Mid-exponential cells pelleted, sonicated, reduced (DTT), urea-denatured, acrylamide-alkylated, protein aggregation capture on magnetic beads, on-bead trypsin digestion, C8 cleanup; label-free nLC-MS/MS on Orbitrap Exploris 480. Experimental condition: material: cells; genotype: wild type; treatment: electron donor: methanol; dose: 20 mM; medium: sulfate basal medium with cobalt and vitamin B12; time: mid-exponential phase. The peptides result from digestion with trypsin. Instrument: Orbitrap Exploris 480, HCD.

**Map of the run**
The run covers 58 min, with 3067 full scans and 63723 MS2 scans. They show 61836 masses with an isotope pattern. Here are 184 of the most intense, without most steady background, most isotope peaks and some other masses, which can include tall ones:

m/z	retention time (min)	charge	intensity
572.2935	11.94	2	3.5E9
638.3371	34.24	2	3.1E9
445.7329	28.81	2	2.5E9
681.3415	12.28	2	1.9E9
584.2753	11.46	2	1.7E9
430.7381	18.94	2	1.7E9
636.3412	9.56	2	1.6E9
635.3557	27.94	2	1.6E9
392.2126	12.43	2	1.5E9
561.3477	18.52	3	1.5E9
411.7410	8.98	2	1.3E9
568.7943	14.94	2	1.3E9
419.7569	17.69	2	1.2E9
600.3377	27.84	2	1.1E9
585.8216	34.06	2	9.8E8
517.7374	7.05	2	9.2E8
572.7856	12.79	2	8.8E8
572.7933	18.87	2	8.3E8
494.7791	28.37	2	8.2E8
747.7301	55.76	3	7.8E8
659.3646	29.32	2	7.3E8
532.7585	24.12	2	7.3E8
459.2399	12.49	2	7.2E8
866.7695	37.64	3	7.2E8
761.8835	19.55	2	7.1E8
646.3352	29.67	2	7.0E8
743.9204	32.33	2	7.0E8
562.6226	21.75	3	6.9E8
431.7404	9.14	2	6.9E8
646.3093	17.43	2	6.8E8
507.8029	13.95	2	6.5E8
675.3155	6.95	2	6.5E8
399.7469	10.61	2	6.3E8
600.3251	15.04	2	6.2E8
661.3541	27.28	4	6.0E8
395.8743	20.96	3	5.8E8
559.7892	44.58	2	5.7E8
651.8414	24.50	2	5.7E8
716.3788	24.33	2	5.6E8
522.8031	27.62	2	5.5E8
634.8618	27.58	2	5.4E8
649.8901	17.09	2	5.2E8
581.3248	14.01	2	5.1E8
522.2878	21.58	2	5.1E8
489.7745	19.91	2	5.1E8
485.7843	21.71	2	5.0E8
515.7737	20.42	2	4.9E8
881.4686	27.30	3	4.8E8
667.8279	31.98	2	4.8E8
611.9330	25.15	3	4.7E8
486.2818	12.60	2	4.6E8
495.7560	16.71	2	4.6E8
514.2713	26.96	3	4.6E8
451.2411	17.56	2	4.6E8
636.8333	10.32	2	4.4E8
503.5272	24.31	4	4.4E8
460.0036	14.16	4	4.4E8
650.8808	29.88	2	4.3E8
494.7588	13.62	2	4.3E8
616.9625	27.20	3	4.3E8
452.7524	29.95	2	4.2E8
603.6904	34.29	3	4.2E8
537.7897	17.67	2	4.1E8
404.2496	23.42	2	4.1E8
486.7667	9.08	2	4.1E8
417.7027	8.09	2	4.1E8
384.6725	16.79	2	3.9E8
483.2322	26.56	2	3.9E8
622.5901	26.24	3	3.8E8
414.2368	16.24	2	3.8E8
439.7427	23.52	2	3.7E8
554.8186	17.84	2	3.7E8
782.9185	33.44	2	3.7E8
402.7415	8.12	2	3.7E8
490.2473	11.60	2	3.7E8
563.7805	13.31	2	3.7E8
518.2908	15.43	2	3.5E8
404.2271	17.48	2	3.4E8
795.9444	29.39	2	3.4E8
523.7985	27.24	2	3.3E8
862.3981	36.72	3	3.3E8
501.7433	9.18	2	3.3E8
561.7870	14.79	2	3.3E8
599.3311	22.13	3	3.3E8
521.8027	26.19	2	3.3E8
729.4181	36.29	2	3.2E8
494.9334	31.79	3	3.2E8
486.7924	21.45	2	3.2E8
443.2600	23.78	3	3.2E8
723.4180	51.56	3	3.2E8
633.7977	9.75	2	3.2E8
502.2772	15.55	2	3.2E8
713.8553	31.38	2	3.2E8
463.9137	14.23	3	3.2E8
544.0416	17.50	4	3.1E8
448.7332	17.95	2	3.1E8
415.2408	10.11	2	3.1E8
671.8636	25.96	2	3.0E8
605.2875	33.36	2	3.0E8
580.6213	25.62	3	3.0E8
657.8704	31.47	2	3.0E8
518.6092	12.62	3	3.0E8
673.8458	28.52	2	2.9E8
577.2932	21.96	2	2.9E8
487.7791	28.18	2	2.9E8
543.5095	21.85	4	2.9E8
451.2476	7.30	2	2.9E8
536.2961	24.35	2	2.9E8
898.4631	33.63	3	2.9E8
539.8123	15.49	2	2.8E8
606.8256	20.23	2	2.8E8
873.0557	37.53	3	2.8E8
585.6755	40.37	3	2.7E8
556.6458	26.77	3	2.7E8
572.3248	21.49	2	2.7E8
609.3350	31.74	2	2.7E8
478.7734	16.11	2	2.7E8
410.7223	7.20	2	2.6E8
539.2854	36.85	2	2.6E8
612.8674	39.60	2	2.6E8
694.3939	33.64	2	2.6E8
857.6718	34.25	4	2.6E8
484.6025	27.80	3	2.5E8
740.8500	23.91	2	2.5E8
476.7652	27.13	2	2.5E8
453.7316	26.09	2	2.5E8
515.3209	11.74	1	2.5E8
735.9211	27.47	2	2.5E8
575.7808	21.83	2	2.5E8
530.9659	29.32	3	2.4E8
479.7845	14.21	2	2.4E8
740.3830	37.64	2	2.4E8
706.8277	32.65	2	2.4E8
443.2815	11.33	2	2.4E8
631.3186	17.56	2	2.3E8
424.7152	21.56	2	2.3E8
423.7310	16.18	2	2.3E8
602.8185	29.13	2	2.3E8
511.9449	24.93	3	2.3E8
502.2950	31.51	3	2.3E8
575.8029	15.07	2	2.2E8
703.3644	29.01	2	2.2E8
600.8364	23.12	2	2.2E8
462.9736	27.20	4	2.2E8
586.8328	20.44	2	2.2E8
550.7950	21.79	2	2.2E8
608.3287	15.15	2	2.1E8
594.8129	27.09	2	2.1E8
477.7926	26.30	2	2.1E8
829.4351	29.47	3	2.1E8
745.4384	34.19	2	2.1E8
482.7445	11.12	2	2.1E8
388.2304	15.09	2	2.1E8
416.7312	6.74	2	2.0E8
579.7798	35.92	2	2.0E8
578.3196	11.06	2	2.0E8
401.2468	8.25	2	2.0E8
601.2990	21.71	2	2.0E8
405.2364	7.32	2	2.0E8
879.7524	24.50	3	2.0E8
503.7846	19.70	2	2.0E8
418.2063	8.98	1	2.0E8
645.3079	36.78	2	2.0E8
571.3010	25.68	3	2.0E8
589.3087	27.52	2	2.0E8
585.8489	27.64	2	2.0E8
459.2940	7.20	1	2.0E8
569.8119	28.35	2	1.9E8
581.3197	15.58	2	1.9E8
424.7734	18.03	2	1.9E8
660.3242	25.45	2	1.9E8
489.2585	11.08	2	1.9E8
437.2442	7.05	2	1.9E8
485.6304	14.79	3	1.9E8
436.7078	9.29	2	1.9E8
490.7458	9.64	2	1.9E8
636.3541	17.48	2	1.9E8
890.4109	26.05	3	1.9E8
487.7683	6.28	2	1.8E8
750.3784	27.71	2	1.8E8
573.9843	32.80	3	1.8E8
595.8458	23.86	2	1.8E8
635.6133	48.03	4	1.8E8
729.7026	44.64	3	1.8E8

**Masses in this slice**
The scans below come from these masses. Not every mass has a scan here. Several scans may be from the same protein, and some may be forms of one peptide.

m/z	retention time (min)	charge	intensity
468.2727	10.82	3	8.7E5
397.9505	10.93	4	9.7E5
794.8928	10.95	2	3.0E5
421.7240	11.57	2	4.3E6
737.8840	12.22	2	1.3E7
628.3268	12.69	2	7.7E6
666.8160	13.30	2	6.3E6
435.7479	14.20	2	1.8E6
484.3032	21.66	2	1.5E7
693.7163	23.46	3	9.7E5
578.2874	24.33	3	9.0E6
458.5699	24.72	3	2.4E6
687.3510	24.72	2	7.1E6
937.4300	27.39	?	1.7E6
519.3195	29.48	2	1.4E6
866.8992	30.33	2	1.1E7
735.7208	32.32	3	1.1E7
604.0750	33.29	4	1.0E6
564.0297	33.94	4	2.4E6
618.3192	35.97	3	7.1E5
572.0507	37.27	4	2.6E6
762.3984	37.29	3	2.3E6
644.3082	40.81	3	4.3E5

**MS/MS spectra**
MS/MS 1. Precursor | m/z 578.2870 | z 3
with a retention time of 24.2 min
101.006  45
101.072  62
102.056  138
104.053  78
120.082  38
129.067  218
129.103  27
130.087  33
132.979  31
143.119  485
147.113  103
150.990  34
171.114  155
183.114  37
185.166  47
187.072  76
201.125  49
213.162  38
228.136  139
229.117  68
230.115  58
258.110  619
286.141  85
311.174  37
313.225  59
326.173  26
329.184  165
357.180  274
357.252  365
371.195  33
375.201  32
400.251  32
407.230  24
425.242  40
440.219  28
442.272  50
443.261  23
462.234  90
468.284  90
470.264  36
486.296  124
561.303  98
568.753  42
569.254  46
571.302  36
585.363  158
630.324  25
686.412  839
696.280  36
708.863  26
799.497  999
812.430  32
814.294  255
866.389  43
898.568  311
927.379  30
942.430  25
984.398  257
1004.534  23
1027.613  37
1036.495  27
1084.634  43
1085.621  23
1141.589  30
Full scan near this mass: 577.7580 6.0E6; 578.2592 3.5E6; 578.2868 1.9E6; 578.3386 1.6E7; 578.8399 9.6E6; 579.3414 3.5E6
Peak assignments: 147.113: y1 +K, 812.430: y8, 1141.589: y11 +SLE, 571.302: y11^2+, 708.863: y14^2+ +GAF, 129.103: y1-H2O, 130.087: y1-NH3, 442.272: y4-H2O, 462.234: y9-H2O^2+, 101.072: imm Q, 102.056: imm E, 104.053: imm M, 120.082: imm F
Assignment: MGQGAFSLESAHGDVVK
Assignment confidence: good, 90%
Other contenders: none
Likely also present: AGEVITVEPIK [z=2] - 129.067: b2, 258.110: b3, 357.180: b4, 357.252: y3, 470.264: b5, 486.296: y4, 585.363: y5, 686.412: y6, 799.497: y7, 898.568: y8, 1027.613: y9, 1084.634: y10

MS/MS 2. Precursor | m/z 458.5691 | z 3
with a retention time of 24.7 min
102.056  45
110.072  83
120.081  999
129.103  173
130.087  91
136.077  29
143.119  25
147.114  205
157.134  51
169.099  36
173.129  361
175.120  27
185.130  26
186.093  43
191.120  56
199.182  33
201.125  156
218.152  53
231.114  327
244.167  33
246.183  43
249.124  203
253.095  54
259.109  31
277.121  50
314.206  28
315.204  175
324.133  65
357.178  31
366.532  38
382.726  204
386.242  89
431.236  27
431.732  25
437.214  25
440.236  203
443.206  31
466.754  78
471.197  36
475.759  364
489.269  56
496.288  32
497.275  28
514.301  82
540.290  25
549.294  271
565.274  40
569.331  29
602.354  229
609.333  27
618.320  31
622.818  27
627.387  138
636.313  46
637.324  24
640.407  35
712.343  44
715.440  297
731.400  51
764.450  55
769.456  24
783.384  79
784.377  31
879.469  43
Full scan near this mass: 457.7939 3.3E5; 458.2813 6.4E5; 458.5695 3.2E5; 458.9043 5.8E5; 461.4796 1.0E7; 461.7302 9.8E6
Peak assignments: 147.114: y1 +K, 218.152: y2 +A, 315.204: y3 +P, 386.242: y4 +A, 514.301: y5 +Q, 627.387: y6 +L, 764.450: y7 +H, 382.726: y7^2+, 879.469: y8 +D, 440.236: y8^2+, 475.759: y9^2+ +A, 549.294: y10^2+ +F, 366.532: y10^3+, 277.121: b2 +EF, 129.103: y1-H2O, 130.087: y1-NH3, 201.125: y2-NH3, 497.275: y5-NH3, 431.236: y8-H2O^2+, 431.732: y8-NH3^2+, 466.754: y9-H2O^2+, 540.290: y10-H2O^2+, 259.109: b2-H2O, 102.056: a1, 249.124: a2, 169.099: internal AP, 253.095: internal DH, 324.133: internal ADH, 437.214: internal ADHL, 110.072: imm H, 120.081: imm F
Assignment: EFFADHLQAPAK
Assignment confidence: firm, 99%
Other contenders: none

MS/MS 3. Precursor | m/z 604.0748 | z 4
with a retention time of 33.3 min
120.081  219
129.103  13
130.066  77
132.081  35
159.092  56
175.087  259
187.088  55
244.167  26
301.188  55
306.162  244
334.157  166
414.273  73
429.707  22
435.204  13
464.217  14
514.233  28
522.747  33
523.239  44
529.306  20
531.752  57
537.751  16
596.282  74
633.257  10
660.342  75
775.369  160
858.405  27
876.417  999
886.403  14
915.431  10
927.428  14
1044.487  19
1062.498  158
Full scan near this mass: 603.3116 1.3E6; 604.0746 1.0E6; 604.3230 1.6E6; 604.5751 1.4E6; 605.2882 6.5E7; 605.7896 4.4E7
Peak assignments: 129.103: y1-H2O, 120.081: imm F, 159.092: imm W
Assignment: KIIKESDPWVGEDGFAHLLMK
Assignment confidence: tentative, 60%
Other contenders: none

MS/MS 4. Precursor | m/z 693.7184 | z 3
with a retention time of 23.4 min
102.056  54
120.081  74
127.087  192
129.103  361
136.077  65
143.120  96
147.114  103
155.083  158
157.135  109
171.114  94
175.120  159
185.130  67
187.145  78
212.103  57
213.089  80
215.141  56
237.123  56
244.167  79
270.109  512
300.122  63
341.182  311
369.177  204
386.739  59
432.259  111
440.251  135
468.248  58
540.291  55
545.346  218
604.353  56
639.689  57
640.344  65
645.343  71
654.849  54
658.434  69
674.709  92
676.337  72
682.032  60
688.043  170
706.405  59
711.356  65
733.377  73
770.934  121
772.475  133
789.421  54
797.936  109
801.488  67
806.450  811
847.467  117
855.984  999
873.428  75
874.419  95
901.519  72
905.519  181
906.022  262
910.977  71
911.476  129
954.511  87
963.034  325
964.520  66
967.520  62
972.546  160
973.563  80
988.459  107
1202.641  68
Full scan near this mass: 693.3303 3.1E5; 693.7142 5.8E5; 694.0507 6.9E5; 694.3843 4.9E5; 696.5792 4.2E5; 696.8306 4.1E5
Peak assignments: 175.120: y1 +R, 432.259: y3 +KE, 545.346: y4 +I, 658.434: y5 +I, 772.475: y6 +N, 386.739: y6^2+, 901.519: y7 +E, 972.546: y8 +A, 706.405: y12^2+, 770.934: y13^2+ +E, 806.450: y14^2+ +A, 855.984: y15^2+ +V, 905.519: y16^2+ +V, 963.034: y17^2+ +D, 674.709: y18^3+ +P, 155.083: b2 +GP, 270.109: b3 +D, 369.177: b4 +V, 468.248: b5 +V, 911.476: b9, 711.356: b14^2+, 797.936: y14-NH3^2+, 847.467: y15-NH3^2+, 954.511: y17-NH3^2+, 645.343: b13-H2O^2+, 127.087: a2, 341.182: a4, 440.251: a5, 688.043: prec-NH3^3+, 143.120: internal VA-CO, 171.114: internal VA, 213.089: internal PD, 102.056: imm E, 906.022: y16^2+ isotope
Assignment: GPDVVAERSPVAENIIKER
Assignment confidence: firm, 99%
Other contenders: none

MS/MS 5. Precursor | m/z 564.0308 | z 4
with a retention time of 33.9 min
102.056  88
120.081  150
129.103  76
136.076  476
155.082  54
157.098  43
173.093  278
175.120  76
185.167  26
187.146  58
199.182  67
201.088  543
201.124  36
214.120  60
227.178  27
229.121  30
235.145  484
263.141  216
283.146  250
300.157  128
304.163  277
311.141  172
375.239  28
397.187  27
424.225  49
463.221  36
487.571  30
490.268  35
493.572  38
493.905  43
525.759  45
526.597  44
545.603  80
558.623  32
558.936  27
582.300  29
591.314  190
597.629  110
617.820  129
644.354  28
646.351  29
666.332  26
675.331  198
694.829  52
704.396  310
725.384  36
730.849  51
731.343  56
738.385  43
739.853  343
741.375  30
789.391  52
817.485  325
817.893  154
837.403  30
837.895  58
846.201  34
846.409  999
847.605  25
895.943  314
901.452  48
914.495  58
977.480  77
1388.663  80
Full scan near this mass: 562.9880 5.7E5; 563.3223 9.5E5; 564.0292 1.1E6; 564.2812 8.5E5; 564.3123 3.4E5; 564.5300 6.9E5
Peak assignments: 175.120: y1 +R, 304.163: y2 +E, 397.187: y6^2+, 525.759: y8^2+ +KE, 582.300: y9^2+ +L, 617.820: y10^2+ +A, 675.331: y11^2+ +D, 739.853: y12^2+ +E, 493.572: y12^3+, 789.391: y13^2+ +V, 526.597: y13^3+, 817.893: y14^2+ +G, 545.603: y14^3+, 846.409: y15^2+ +G, 895.943: y16^2+ +V, 597.629: y16^3+, 977.480: y17^2+ +Y, 201.088: b2 +AE, 300.157: b3 +V, 463.221: b4 +Y, 666.332: y11-H2O^2+, 730.849: y12-H2O^2+, 731.343: y12-NH3^2+, 837.403: y15-H2O^2+, 837.895: y15-NH3^2+, 173.093: a2, 129.103: internal VG-CO, 157.098: internal VG, 201.124: internal EV-CO, 214.120: internal VGG, 229.121: internal EV, 235.145: internal VY-CO, 263.141: internal VY, 102.056: imm E, 136.076: imm Y, 493.905: y12^3+ isotope
Assignment: AEVYVGGVEDALKEMSRDER
Assignment confidence: firm, 99%
Other contenders: none

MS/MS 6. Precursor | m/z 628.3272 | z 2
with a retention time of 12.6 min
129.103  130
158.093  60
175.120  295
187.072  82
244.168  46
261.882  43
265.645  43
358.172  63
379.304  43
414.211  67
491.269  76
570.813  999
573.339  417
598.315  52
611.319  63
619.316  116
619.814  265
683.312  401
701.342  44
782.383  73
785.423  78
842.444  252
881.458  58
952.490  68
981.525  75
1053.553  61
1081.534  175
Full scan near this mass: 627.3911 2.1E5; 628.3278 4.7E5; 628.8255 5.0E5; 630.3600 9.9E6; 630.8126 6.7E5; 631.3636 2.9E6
Peak assignments: 175.120: y1 +R, 573.339: y5, 785.423: y7 +PD, 842.444: y8 +G, 570.813: y11^2+ +AAR, 187.072: b2 +DA, 414.211: b4 +AR, 683.312: b7 +GPD, 782.383: b8 +V, 881.458: b9 +V, 952.490: b10 +A, 1081.534: b11 +E, 158.093: y1-NH3, 358.172: y3-NH3, 981.525: y9-NH3, 619.316: prec-H2O^2+, 619.814: prec-NH3^2+
Assignment: DAARGPDVVAER
Assignment confidence: firm, 99%
Other contenders: none

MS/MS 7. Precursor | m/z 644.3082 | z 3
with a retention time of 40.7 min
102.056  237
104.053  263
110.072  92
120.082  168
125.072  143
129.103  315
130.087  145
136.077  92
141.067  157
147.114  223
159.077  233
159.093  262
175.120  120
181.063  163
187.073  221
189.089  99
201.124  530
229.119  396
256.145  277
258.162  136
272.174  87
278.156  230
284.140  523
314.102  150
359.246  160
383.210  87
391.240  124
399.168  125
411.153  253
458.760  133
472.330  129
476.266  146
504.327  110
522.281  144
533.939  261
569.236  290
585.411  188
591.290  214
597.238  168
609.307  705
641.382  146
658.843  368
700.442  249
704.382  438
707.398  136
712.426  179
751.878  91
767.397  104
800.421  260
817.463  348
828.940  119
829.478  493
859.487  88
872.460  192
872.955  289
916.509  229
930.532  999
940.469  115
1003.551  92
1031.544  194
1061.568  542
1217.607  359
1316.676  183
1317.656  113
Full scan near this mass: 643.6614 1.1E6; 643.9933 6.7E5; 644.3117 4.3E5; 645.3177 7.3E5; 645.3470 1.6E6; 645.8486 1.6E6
Peak assignments: 147.114: y1 +K, 278.156: y2 +M, 391.240: y3 +L, 504.327: y4 +L, 641.382: y5 +H, 712.426: y6 +A, 859.487: y7 +F, 916.509: y8 +G, 458.760: y8^2+, 1031.544: y9 +D, 1217.607: y11 +GE, 609.307: y11^2+, 1316.676: y12 +V, 658.843: y12^2+, 751.878: y13^2+ +W, 533.939: y14^3+ +P, 129.103: y1-H2O, 130.087: y1-NH3, 314.102: b3-H2O, 411.153: b4-H2O, 597.238: b5-H2O, 102.056: a1, 189.089: a2, 383.210: internal PWV, 399.168: internal DPW, 104.053: imm M, 110.072: imm H, 120.082: imm F, 159.093: imm W
Assignment: ESDPWVGEDGFAHLLMK
Assignment confidence: firm, 99%
Other contenders: none

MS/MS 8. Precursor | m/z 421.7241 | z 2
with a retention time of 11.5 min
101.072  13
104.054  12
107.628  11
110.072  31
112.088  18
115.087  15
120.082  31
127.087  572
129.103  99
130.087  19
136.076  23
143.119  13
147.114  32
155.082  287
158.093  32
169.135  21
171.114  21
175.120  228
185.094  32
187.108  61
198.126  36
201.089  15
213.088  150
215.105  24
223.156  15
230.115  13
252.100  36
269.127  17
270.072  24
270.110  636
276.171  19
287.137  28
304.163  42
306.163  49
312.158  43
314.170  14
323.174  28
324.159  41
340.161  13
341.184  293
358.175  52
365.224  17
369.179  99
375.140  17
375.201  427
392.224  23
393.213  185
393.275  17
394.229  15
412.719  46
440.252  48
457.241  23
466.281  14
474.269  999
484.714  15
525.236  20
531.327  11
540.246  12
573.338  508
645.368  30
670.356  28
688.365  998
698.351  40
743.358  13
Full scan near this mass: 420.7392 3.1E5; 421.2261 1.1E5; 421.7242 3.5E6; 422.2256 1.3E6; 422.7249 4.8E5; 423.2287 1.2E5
Relative to scan 6, this peptide measures about 413.21 Da lighter. The peaks in common include scan 6's y1 and y5. Moved by the same mass: scan 6's b7 to 270.110 (b3 here), b8 to 369.179 (b4 here).
Peak assignments: 175.120: y1 +R, 304.163: y2 +E, 375.201: y3 +A, 474.269: y4 +V, 573.338: y5 +V, 688.365: y6 +D, 393.213: y7^2+ +P, 155.082: b2 +GP, 270.110: b3 +D, 369.179: b4 +V, 158.093: y1-NH3, 287.137: y2-NH3, 358.175: y3-NH3, 457.241: y4-NH3, 670.356: y6-H2O, 252.100: b3-H2O, 127.087: a2, 341.184: a4, 412.719: prec-H2O^2+, 143.119: internal VA-CO, 171.114: internal VA, 185.094: internal PD-CO, 187.108: internal DV-CO, 201.089: internal AE, 213.088: internal PD, 215.105: internal DV, 312.158: internal PDV, 314.170: internal DVV, 112.088: imm R-NH3
Assignment: GPDVVAER
Assignment confidence: firm, 99%
Other contenders: none

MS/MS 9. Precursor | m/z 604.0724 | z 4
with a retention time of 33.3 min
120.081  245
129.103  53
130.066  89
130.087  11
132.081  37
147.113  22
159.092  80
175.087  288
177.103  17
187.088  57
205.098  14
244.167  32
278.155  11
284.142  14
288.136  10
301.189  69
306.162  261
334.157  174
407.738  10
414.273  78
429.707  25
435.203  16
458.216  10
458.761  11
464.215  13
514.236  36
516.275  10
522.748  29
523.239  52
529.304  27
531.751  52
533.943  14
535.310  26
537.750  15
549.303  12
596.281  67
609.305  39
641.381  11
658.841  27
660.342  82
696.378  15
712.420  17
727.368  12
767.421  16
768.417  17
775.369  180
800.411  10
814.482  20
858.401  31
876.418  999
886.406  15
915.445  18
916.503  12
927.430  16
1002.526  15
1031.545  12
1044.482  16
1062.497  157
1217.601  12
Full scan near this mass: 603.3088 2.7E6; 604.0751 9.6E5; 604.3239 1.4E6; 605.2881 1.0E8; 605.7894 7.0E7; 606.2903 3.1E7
Compared with scan 7, this peptide measures about 482.36 Da heavier. Recurring here: that scan's y6, y8, y8^2+, y9, y11, y11^2+, y12^2+ and y14^3+.
Peak assignments: 147.113: y1 +K, 278.155: y2 +M, 641.381: y5 +HLL, 712.420: y6 +A, 916.503: y8 +GF, 458.761: y8^2+, 1031.545: y9 +D, 516.275: y9^2+, 1217.601: y11 +GE, 609.305: y11^2+, 658.841: y12^2+ +V, 800.411: y14^2+ +PW, 533.943: y14^3+, 814.482: b7, 407.738: b7^2+, 549.303: b9^2+ +PW, 129.103: y1-H2O, 130.087: y1-NH3, 120.081: imm F, 159.092: imm W
Assignment: KIIKESDPWVGEDGFAHLLMK
Assignment confidence: good, 90%
Other contenders: none

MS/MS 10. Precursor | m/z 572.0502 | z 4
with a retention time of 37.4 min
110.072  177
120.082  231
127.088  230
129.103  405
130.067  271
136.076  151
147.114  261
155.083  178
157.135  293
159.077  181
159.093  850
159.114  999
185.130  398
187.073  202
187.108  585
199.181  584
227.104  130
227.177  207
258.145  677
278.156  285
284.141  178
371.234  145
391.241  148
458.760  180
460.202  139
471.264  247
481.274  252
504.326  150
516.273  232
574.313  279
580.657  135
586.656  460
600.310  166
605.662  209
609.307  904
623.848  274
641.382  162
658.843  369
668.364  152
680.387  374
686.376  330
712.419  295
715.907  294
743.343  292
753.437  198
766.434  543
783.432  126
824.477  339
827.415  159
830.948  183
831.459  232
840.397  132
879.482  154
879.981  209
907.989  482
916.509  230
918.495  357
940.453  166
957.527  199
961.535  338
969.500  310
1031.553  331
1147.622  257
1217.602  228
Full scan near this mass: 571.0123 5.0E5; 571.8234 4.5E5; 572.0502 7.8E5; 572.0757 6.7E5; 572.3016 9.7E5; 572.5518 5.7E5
Compared with scan 9, this peptide measures about 128.09 Da lighter. Recurring here: scan 9's y6, y8, y8^2+, y9, y9^2+, y11, y11^2+ and y12^2+.
Peak assignments: 147.114: y1 +K, 278.156: y2 +M, 391.241: y3 +L, 504.326: y4 +L, 641.382: y5 +H, 712.419: y6 +A, 916.509: y8 +GF, 458.760: y8^2+, 1031.553: y9 +D, 516.273: y9^2+, 1217.602: y11 +GE, 609.307: y11^2+, 658.843: y12^2+ +V, 227.177: b2 +II, 686.376: b6, 783.432: b7 +P, 969.500: b8 +W, 129.103: y1-H2O, 600.310: y11-H2O^2+, 668.364: b6-H2O, 199.181: a2, 110.072: imm H, 120.082: imm F, 159.093: imm W
Assignment: IIKESDPWVGEDGFAHLLMK
Assignment confidence: firm, 99%
Other contenders: none
Likely also present: SVALVGPETALVWHASHLGLAR [z=4] - 187.108: b2, 258.145: b3, 371.234: b4, 753.437: y7, 824.477: y8, 961.535: y9, 1147.622: y10

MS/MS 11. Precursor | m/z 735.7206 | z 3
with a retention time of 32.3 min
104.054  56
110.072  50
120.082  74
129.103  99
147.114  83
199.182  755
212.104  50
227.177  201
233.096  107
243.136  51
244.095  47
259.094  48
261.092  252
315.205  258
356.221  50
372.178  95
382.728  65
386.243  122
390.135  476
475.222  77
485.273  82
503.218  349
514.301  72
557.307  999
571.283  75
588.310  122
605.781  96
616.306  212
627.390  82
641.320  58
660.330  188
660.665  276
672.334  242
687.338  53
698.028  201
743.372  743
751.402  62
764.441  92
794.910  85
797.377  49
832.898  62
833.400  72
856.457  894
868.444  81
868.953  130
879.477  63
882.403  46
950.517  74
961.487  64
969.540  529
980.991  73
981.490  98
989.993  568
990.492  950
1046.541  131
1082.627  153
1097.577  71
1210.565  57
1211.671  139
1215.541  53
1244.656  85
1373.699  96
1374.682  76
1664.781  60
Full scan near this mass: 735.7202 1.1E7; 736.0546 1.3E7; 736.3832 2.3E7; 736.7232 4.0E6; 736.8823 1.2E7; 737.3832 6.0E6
Against scan 2, this peptide measures about 831.45 Da heavier. Shared peaks include scan 2's y1, y3, y4, y5, y6, y7, y7^2+ and y8.
Peak assignments: 147.114: y1 +K, 315.205: y3 +PA, 386.243: y4 +A, 514.301: y5 +Q, 627.390: y6 +L, 764.441: y7 +H, 382.728: y7^2+, 879.477: y8 +D, 950.517: y9 +A, 1097.577: y10 +F, 1244.656: y11 +F, 1373.699: y12 +E, 687.338: y12^2+, 751.402: y13^2+ +K, 794.910: y14^2+ +S, 868.444: y15^2+ +F, 641.320: y17^3+ +GE, 989.993: y18^2+ +G, 660.330: y18^3+, 1046.541: y19^2+ +I, 698.028: y19^3+, 227.177: b2 +II, 961.487: b9, 129.103: y1-H2O, 980.991: y18-H2O^2+, 981.490: y18-NH3^2+, 199.182: a2, 244.095: internal GGE, 110.072: imm H, 120.082: imm F, 660.665: y18^3+ isotope, 868.953: y15^2+ isotope, 990.492: y18^2+ isotope
Assignment: IIGGEFSKEFFADHLQAPAK
Assignment confidence: firm, 99%
Other contenders: none
Likely also present: MEELLIADPEVGR [z=2] - 261.092: b2, 390.135: b3, 503.218: b4, 557.307: y5, 616.306: b5, 672.334: y6, 743.372: y7, 856.457: y8, 969.540: y9, 1082.627: y10, 1211.671: y11

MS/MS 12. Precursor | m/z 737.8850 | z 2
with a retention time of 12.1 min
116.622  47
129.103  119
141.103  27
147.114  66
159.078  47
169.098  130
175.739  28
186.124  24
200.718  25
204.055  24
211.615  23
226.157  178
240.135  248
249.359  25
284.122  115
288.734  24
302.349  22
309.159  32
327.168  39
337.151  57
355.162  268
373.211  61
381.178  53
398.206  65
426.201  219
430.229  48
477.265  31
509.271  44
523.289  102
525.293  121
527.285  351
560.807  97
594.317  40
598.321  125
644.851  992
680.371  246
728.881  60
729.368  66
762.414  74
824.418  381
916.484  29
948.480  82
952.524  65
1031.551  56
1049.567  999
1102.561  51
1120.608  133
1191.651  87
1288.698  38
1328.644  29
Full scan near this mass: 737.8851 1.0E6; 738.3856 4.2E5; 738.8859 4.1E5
Peak assignments: 147.114: y1 +K, 373.211: y3 +PE, 430.229: y4 +G, 527.285: y5 +P, 598.321: y6 +A, 824.418: y8 +PE, 952.524: y9 +K, 1049.567: y10 +P, 525.293: y10^2+, 1120.608: y11 +A, 560.807: y11^2+, 1191.651: y12 +A, 1288.698: y13 +P, 644.851: y13^2+, 680.371: y14^2+ +A, 284.122: b3 +DAP, 355.162: b4 +A, 426.201: b5 +A, 948.480: b10, 1102.561: b12 +PG, 1328.644: b14 +PE, 129.103: y1-H2O, 509.271: y5-H2O, 1031.551: y10-H2O, 337.151: b4-H2O, 159.078: a2, 327.168: a4, 398.206: a5, 728.881: prec-H2O^2+, 729.368: prec-NH3^2+, 141.103: internal AP-CO, 169.098: internal AP, 226.157: internal PK, 240.135: internal APA, 381.178: internal PGPE, 523.289: internal PKPEA
Assignment: DAPAAPKPEAPGPEK
Assignment confidence: firm, 99%
Other contenders: none

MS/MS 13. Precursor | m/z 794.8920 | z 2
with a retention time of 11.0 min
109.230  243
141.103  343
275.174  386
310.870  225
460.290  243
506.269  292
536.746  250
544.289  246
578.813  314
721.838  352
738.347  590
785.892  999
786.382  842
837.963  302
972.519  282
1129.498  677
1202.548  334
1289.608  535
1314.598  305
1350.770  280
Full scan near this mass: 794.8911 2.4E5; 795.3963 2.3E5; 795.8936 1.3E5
Peak assignments: 275.174: y3 +GAK, 460.290: y5 +GK, 972.519: y10, 1289.608: y13 +SDD, 738.347: y14^2+ +W, 1129.498: b10, 1314.598: b12 +GK, 721.838: b14^2+ +GA, 785.892: prec-H2O^2+, 786.382: prec-NH3^2+
Assignment: IWSDDGRPSDGKGAK
Assignment confidence: good, 90%
Other contenders: none

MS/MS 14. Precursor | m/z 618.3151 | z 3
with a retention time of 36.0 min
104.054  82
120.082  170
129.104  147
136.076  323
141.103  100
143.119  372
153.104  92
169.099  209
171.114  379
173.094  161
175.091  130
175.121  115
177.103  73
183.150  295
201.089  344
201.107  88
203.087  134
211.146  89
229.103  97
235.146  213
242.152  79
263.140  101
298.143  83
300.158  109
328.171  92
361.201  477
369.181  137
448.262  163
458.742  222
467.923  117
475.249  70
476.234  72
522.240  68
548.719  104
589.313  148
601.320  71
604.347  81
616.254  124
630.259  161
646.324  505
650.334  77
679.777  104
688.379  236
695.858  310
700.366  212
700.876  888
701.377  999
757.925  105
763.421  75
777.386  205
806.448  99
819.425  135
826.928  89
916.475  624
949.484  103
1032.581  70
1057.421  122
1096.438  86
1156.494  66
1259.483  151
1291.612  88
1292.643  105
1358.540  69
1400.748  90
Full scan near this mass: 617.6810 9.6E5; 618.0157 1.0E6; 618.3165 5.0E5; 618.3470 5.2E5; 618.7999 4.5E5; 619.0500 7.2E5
Compared with scan 5, this peptide measures about 400.17 Da lighter. Shared peaks include scan 5's b2, b3 and y1. Shifted by that mass, divided by the ion's charge: that scan's y11^2+ to 475.249 (y8^2+ here), y15^2+ to 646.324 (y12^2+ here), y16^2+ to 695.858 (y13^2+ here), y17^2+ to 777.386 (y14^2+ here).
Peak assignments: 175.121: y1 +R, 522.240: y4 +EMS, 650.334: y5 +K, 763.421: y6 +L, 949.484: y8 +DA, 475.249: y8^2+, 646.324: y12^2+, 695.858: y13^2+ +V, 777.386: y14^2+ +Y, 826.928: y15^2+ +V, 201.089: b2 +AE, 300.158: b3 +V, 173.094: a2, 104.054: imm M, 136.076: imm Y
Assignment: AEVYVGGVEDALKEMSR
Assignment confidence: firm, 99%
Other contenders: none

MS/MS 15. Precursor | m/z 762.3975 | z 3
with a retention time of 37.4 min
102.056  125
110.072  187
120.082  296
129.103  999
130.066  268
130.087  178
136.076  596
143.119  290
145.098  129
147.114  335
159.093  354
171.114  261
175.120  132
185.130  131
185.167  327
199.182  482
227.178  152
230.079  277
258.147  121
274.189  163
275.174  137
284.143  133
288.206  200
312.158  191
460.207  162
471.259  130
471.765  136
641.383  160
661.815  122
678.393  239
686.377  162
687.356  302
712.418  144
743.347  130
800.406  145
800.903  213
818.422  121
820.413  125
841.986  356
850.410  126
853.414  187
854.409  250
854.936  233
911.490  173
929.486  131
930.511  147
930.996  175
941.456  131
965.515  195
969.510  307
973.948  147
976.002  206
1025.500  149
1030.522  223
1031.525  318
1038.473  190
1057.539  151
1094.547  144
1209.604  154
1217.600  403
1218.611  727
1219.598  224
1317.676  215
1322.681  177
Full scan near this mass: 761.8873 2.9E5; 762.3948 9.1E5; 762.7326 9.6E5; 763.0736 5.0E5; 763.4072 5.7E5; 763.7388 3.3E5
The same neutral mass as scan 10, at another charge and at about the same time. Shared peaks include that scan's b2, b6, b8, y1, y5, y6 and y11.
Peak assignments: 147.114: y1 +K, 641.383: y5, 712.418: y6 +A, 1031.525: y9 +DGF, 1217.600: y11 +GE, 800.406: y14^2+ +PWV, 227.178: b2 +II, 686.377: b6, 969.510: b8 +PW, 129.103: y1-H2O, 130.087: y1-NH3, 199.182: a2, 460.207: internal KESD, 102.056: imm E, 110.072: imm H, 120.082: imm F, 159.093: imm W, 800.903: y14^2+ isotope
Assignment: IIKESDPWVGEDGFAHLLMK
Assignment confidence: good, 90%
Other contenders: none

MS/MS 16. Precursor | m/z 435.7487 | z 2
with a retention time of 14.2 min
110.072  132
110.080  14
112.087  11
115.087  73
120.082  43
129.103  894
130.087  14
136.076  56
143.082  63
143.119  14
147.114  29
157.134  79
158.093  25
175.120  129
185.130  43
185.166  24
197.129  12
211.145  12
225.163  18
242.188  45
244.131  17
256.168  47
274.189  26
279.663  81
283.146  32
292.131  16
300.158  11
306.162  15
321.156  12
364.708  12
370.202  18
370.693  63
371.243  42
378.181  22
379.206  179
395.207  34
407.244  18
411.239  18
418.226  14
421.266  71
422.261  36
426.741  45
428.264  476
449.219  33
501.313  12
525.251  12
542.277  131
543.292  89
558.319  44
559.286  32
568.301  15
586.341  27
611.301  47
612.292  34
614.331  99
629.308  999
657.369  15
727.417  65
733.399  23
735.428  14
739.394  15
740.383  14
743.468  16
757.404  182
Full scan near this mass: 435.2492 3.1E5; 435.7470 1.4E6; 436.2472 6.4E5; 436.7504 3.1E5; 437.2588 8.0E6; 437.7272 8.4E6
Peak assignments: 175.120: y1 +R, 395.207: y3 +GY, 542.277: y4 +F, 629.308: y5 +S, 757.404: y6 +K, 379.206: y6^2+, 242.188: b2 +IK, 158.093: y1-NH3, 321.156: y2-NH3, 378.181: y3-NH3, 525.251: y4-NH3, 611.301: y5-H2O, 739.394: y6-H2O, 740.383: y6-NH3, 370.202: y6-H2O^2+, 370.693: y6-NH3^2+, 225.163: b2-NH3, 426.741: prec-H2O^2+, 292.131: internal SFG, 112.087: imm R-NH3, 120.082: imm F, 136.076: imm Y
Assignment: IKSFGYR
Assignment confidence: firm, 99%
Other contenders: none

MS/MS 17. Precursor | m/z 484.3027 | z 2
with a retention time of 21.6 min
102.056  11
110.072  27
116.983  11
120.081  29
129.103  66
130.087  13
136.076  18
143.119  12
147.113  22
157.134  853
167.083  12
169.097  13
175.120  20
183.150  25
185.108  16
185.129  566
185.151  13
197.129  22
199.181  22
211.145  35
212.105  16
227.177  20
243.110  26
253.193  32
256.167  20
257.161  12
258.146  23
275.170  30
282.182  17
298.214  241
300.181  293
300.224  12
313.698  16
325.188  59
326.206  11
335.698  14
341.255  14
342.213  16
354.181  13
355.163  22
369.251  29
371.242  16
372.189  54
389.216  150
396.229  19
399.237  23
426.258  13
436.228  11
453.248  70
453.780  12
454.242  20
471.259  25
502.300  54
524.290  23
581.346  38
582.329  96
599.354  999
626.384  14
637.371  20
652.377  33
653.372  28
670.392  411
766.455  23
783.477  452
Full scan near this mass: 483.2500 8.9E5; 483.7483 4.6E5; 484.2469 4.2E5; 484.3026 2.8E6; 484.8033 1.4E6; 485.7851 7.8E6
Peak assignments: 147.113: y1 +K, 275.170: y2 +Q, 389.216: y3 +N, 502.300: y4 +L, 599.354: y5 +P, 300.181: y5^2+, 670.392: y6 +A, 335.698: y6^2+, 783.477: y7 +L, 185.129: b2 +AI, 298.214: b3 +L, 369.251: b4 +A, 129.103: y1-H2O, 130.087: y1-NH3, 257.161: y2-H2O, 258.146: y2-NH3, 372.189: y3-NH3, 582.329: y5-NH3, 766.455: y7-NH3, 157.134: a2, 341.255: a4, 169.097: internal AP, 183.150: internal PL-CO, 199.181: internal IL-CO, 211.145: internal PL, 227.177: internal IL, 243.110: internal NQ, 282.182: internal LAP, 325.188: internal PLN, 396.229: internal APLN, 453.248: internal PLNQ
Assignment: AILAPLNQK
Assignment confidence: firm, 99%
Other contenders: none

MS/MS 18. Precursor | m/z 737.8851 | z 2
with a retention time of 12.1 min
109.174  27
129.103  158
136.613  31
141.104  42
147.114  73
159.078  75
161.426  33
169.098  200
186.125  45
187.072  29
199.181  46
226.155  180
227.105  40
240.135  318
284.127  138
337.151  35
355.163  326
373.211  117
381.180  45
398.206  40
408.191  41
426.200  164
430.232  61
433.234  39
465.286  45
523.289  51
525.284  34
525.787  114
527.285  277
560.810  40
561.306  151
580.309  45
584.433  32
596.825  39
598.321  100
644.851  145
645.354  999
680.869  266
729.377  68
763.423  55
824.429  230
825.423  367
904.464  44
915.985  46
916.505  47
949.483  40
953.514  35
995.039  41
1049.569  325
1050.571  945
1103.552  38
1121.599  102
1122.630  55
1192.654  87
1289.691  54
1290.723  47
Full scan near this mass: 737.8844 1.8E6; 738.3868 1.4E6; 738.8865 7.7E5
The same precursor as scan 12 and at about the same time. The peaks in common include that scan's y3, y4, y5, y6, y10, y10^2+, y11^2+ and y13^2+.
Peak assignments: 147.114: y1 +K, 373.211: y3 +PE, 430.232: y4 +G, 527.285: y5 +P, 598.321: y6 +A, 1049.569: y10, 525.284: y10^2+, 560.810: y11^2+ +A, 644.851: y13^2+ +PA, 187.072: b2 +DA, 284.127: b3 +P, 355.163: b4 +A, 426.200: b5 +A, 129.103: y1-H2O, 580.309: y6-H2O, 337.151: b4-H2O, 408.191: b5-H2O, 159.078: a2, 398.206: a5, 729.377: prec-NH3^2+, 240.135: internal APA, 381.180: internal PGPE, 465.286: internal PAAPK, 523.289: internal PKPEA
Assignment: DAPAAPKPEAPGPEK
Assignment confidence: firm, 99%
Other contenders: none

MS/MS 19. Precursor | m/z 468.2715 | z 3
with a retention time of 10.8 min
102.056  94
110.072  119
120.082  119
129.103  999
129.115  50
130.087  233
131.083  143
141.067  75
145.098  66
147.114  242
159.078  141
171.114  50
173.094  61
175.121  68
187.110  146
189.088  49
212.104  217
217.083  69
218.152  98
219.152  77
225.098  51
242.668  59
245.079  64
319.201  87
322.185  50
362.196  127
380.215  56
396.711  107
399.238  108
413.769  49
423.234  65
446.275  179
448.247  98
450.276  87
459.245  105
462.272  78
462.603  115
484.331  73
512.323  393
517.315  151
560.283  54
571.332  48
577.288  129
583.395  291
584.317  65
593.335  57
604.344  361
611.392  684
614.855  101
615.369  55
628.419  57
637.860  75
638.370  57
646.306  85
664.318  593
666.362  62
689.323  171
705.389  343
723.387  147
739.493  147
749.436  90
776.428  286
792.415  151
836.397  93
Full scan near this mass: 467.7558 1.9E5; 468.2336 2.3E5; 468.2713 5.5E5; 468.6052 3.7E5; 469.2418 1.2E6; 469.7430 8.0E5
Peak assignments: 147.114: y1 +K, 218.152: y2 +A, 319.201: y3 +T, 448.247: y4 +E, 577.288: y5 +E, 664.318: y6 +S, 792.415: y7 +K, 396.711: y7^2+, 399.238: b3 +LRE, 512.323: b4 +L, 611.392: b5 +V, 739.493: b6 +K, 413.769: b7^2+ +S, 593.335: b10^2+ +EET, 129.103: y1-H2O, 130.087: y1-NH3, 646.306: y6-H2O, 584.317: b10-H2O^2+, 484.331: a4, 583.395: a5, 462.272: prec-H2O^3+, 462.603: prec-NH3^3+, 102.056: imm E, 129.115: imm R
Assignment: LRELVKSEETAK
Assignment confidence: firm, 99%
Other contenders: none

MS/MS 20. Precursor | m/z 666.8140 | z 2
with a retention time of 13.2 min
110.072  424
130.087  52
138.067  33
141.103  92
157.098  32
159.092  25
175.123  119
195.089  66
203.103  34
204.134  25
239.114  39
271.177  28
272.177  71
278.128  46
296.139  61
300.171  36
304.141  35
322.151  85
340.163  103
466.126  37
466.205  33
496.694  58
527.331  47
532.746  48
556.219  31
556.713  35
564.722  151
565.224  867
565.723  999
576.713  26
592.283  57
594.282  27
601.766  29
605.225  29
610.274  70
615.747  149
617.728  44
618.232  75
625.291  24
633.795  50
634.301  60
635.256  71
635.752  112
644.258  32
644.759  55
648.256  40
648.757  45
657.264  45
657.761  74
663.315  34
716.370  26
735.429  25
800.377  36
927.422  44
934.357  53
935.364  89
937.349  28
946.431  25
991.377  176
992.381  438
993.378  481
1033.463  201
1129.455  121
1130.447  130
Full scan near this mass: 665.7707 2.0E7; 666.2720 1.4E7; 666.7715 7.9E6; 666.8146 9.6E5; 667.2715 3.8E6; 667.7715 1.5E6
Against scan 13, the neutral mass is about 256.16 Da lighter. Moved by the same mass, divided by the ion's charge: scan 13's y5 to 204.134 (y2 here), y10 to 716.370 (y7 here), y13 to 1033.463 (y10 here), y14^2+ to 610.274 (y11^2+ here).
Peak assignments: 204.134: y2 +GK, 716.370: y7, 946.431: y9 +DD, 1033.463: y10 +S, 610.274: y11^2+ +W, 300.171: b2 +IW, 927.422: b8, 130.087: y1-NH3, 601.766: y11-NH3^2+, 272.177: a2, 159.092: imm W
Assignment: IWSDDGRPSDGK
Assignment confidence: good, 90%
Other contenders: none

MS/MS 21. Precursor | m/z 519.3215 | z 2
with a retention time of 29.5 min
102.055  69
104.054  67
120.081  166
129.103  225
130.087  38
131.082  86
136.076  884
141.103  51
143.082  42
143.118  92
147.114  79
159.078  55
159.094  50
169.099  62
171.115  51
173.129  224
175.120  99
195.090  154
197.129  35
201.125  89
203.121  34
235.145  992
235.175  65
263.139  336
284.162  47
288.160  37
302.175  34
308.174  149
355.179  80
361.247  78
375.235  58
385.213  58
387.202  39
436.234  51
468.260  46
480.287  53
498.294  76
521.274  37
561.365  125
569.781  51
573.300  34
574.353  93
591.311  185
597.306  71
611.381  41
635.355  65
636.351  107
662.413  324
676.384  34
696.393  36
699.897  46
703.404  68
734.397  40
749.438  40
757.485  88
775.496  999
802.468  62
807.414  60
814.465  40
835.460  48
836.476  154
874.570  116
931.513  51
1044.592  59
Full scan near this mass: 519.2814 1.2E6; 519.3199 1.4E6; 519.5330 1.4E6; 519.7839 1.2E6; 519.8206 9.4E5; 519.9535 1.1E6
Peak assignments: 147.114: y1 +K, 361.247: y3 +TI, 561.365: y5 +SL, 662.413: y6 +T, 775.496: y7 +L, 874.570: y8 +V, 263.139: b2 +YV, 129.103: y1-H2O, 130.087: y1-NH3, 757.485: y7-H2O, 235.145: a2, 173.129: internal SL-CO, 201.125: internal SL, 284.162: internal LTS-H2O, 302.175: internal LTS, 136.076: imm Y
Assignment: YVLTSLTIK
Assignment confidence: firm, 99%
Other contenders: none

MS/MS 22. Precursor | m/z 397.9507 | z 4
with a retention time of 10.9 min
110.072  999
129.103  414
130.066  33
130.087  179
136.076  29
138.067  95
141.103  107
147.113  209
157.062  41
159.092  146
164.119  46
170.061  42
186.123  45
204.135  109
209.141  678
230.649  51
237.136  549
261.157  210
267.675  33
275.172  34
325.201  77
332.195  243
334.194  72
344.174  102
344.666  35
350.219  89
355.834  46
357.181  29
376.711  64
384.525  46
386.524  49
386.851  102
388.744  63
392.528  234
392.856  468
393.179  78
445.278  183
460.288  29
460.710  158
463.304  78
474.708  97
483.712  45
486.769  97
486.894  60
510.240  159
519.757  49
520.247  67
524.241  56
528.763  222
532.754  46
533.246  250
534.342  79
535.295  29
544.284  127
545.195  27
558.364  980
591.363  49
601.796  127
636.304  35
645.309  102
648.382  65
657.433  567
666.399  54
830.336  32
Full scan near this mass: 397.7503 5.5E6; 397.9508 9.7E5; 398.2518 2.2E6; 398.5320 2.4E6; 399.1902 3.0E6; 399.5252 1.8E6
Peak assignments: 147.113: y1 +K, 275.172: y3 +GA, 460.288: y5 +GK, 230.649: y5^2+, 486.769: y10^2+, 544.284: y11^2+ +D, 601.796: y12^2+ +D, 645.309: y13^2+ +S, 129.103: y1-H2O, 130.087: y1-NH3, 636.304: y13-H2O^2+, 159.092: imm W
Assignment: IWSDDGRPSDGKGAK
Assignment confidence: good, 90%
Other contenders: none
Likely also present: HVLLAGGK [z=2] - 204.135: y2, 237.136: b2, 261.157: y3, 332.195: y4, 350.219: b3, 445.278: y5, 463.304: b4, 534.342: b5, 558.364: y6, 591.363: b6, 648.382: b7, 657.433: y7

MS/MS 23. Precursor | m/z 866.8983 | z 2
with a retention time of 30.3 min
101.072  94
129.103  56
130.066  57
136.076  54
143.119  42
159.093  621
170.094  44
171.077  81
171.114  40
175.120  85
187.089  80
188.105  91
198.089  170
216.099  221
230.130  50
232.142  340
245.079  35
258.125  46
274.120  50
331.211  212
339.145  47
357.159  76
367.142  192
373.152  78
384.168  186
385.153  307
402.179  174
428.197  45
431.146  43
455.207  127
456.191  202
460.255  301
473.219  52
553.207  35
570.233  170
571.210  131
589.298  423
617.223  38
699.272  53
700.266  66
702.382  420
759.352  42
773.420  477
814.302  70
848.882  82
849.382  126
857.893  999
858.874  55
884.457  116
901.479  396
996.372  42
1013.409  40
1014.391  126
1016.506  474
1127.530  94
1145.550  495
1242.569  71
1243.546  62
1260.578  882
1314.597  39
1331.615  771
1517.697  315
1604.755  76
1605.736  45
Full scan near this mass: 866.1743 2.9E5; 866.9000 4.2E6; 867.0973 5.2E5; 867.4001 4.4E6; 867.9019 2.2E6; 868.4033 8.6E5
Peak assignments: 175.120: y1 +R, 232.142: y2 +G, 331.211: y3 +V, 460.255: y4 +E, 589.298: y5 +E, 702.382: y6 +L, 773.420: y7 +A, 901.479: y8 +Q, 1016.506: y9 +D, 1145.550: y10 +E, 1260.578: y11 +D, 1331.615: y12 +A, 1517.697: y13 +W, 759.352: y13^2+, 216.099: b2 +QS, 402.179: b3 +W, 473.219: b4 +A, 884.457: y8-NH3, 1127.530: y10-H2O, 1242.569: y11-H2O, 1243.546: y11-NH3, 1314.597: y12-NH3, 198.089: b2-H2O, 384.168: b3-H2O, 385.153: b3-NH3, 455.207: b4-H2O, 456.191: b4-NH3, 570.233: b5-H2O, 699.272: b6-H2O, 700.266: b6-NH3, 814.302: b7-H2O, 1013.409: b9-H2O, 1014.391: b9-NH3, 101.072: a1, 188.105: a2, 857.893: prec-H2O^2+, 230.130: internal WA-CO, 245.079: internal DE, 258.125: internal WA, 274.120: internal SW, 373.152: internal WAD, 431.146: internal ADED, 159.093: imm W
Assignment: QSWADEDQALEEVGR
Assignment confidence: firm, 99%
Other contenders: none

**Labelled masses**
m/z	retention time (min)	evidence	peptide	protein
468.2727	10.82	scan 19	LRELVKSEETAK	Uncharacterized protein (A0A4P6HHE6)
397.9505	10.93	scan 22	IWSDDGRPSDGKGAK	Uncharacterized protein (A0A4P6HHE6)
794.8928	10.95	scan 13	IWSDDGRPSDGKGAK	Uncharacterized protein (A0A4P6HHE6)
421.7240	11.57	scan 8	GPDVVAER	Uncharacterized protein (A0A4P6HHE6)
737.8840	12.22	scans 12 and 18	DAPAAPKPEAPGPEK	Uncharacterized protein (A0A4P6HHE6)
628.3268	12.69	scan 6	DAARGPDVVAER	Uncharacterized protein (A0A4P6HHE6)
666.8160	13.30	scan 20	IWSDDGRPSDGK	Uncharacterized protein (A0A4P6HHE6)
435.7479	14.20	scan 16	IKSFGYR	Uncharacterized protein (A0A4P6HHE6)
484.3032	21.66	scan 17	AILAPLNQK	Uncharacterized protein (A0A4P6HHE6)
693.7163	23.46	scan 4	GPDVVAERSPVAENIIKER	Uncharacterized protein (A0A4P6HHE6)
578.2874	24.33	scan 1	MGQGAFSLESAHGDVVK	Uncharacterized protein (A0A4P6HHE6)
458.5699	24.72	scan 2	EFFADHLQAPAK	Uncharacterized protein (A0A4P6HHE6)
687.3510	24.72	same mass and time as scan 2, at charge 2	EFFADHLQAPAK	Uncharacterized protein (A0A4P6HHE6)
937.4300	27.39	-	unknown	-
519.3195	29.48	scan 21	YVLTSLTIK	Uncharacterized protein (A0A4P6HHE6)
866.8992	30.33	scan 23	QSWADEDQALEEVGR	Uncharacterized protein (A0A4P6HHE6)
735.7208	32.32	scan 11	IIGGEFSKEFFADHLQAPAK	Uncharacterized protein (A0A4P6HHE6)
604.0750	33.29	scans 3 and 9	KIIKESDPWVGEDGFAHLLMK	Uncharacterized protein (A0A4P6HHE6)
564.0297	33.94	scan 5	AEVYVGGVEDALKEMSRDER	Uncharacterized protein (A0A4P6HHE6)
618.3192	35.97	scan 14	AEVYVGGVEDALKEMSR	Uncharacterized protein (A0A4P6HHE6)
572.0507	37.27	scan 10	IIKESDPWVGEDGFAHLLMK	Uncharacterized protein (A0A4P6HHE6)
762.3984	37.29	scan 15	IIKESDPWVGEDGFAHLLMK	Uncharacterized protein (A0A4P6HHE6)
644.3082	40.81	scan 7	ESDPWVGEDGFAHLLMK	Uncharacterized protein (A0A4P6HHE6)

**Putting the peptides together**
- Scans 1, 2, 4, 5, 6, 7, 8, 9, 10, 11, 12, 13, 14, 15, 16, 17, 18, 19, 20, 21, 22 and 23: 19 peptides of Uncharacterized protein (C3Y92_02595, A0A4P6HHE6, Solidesulfovibrio carbinolicus). These scans cover residues 54-68, 139-179, 199-243, 272-280, 300-334, 396-421 and 453-464 of its 493 residues. Scan 3 may belong here too.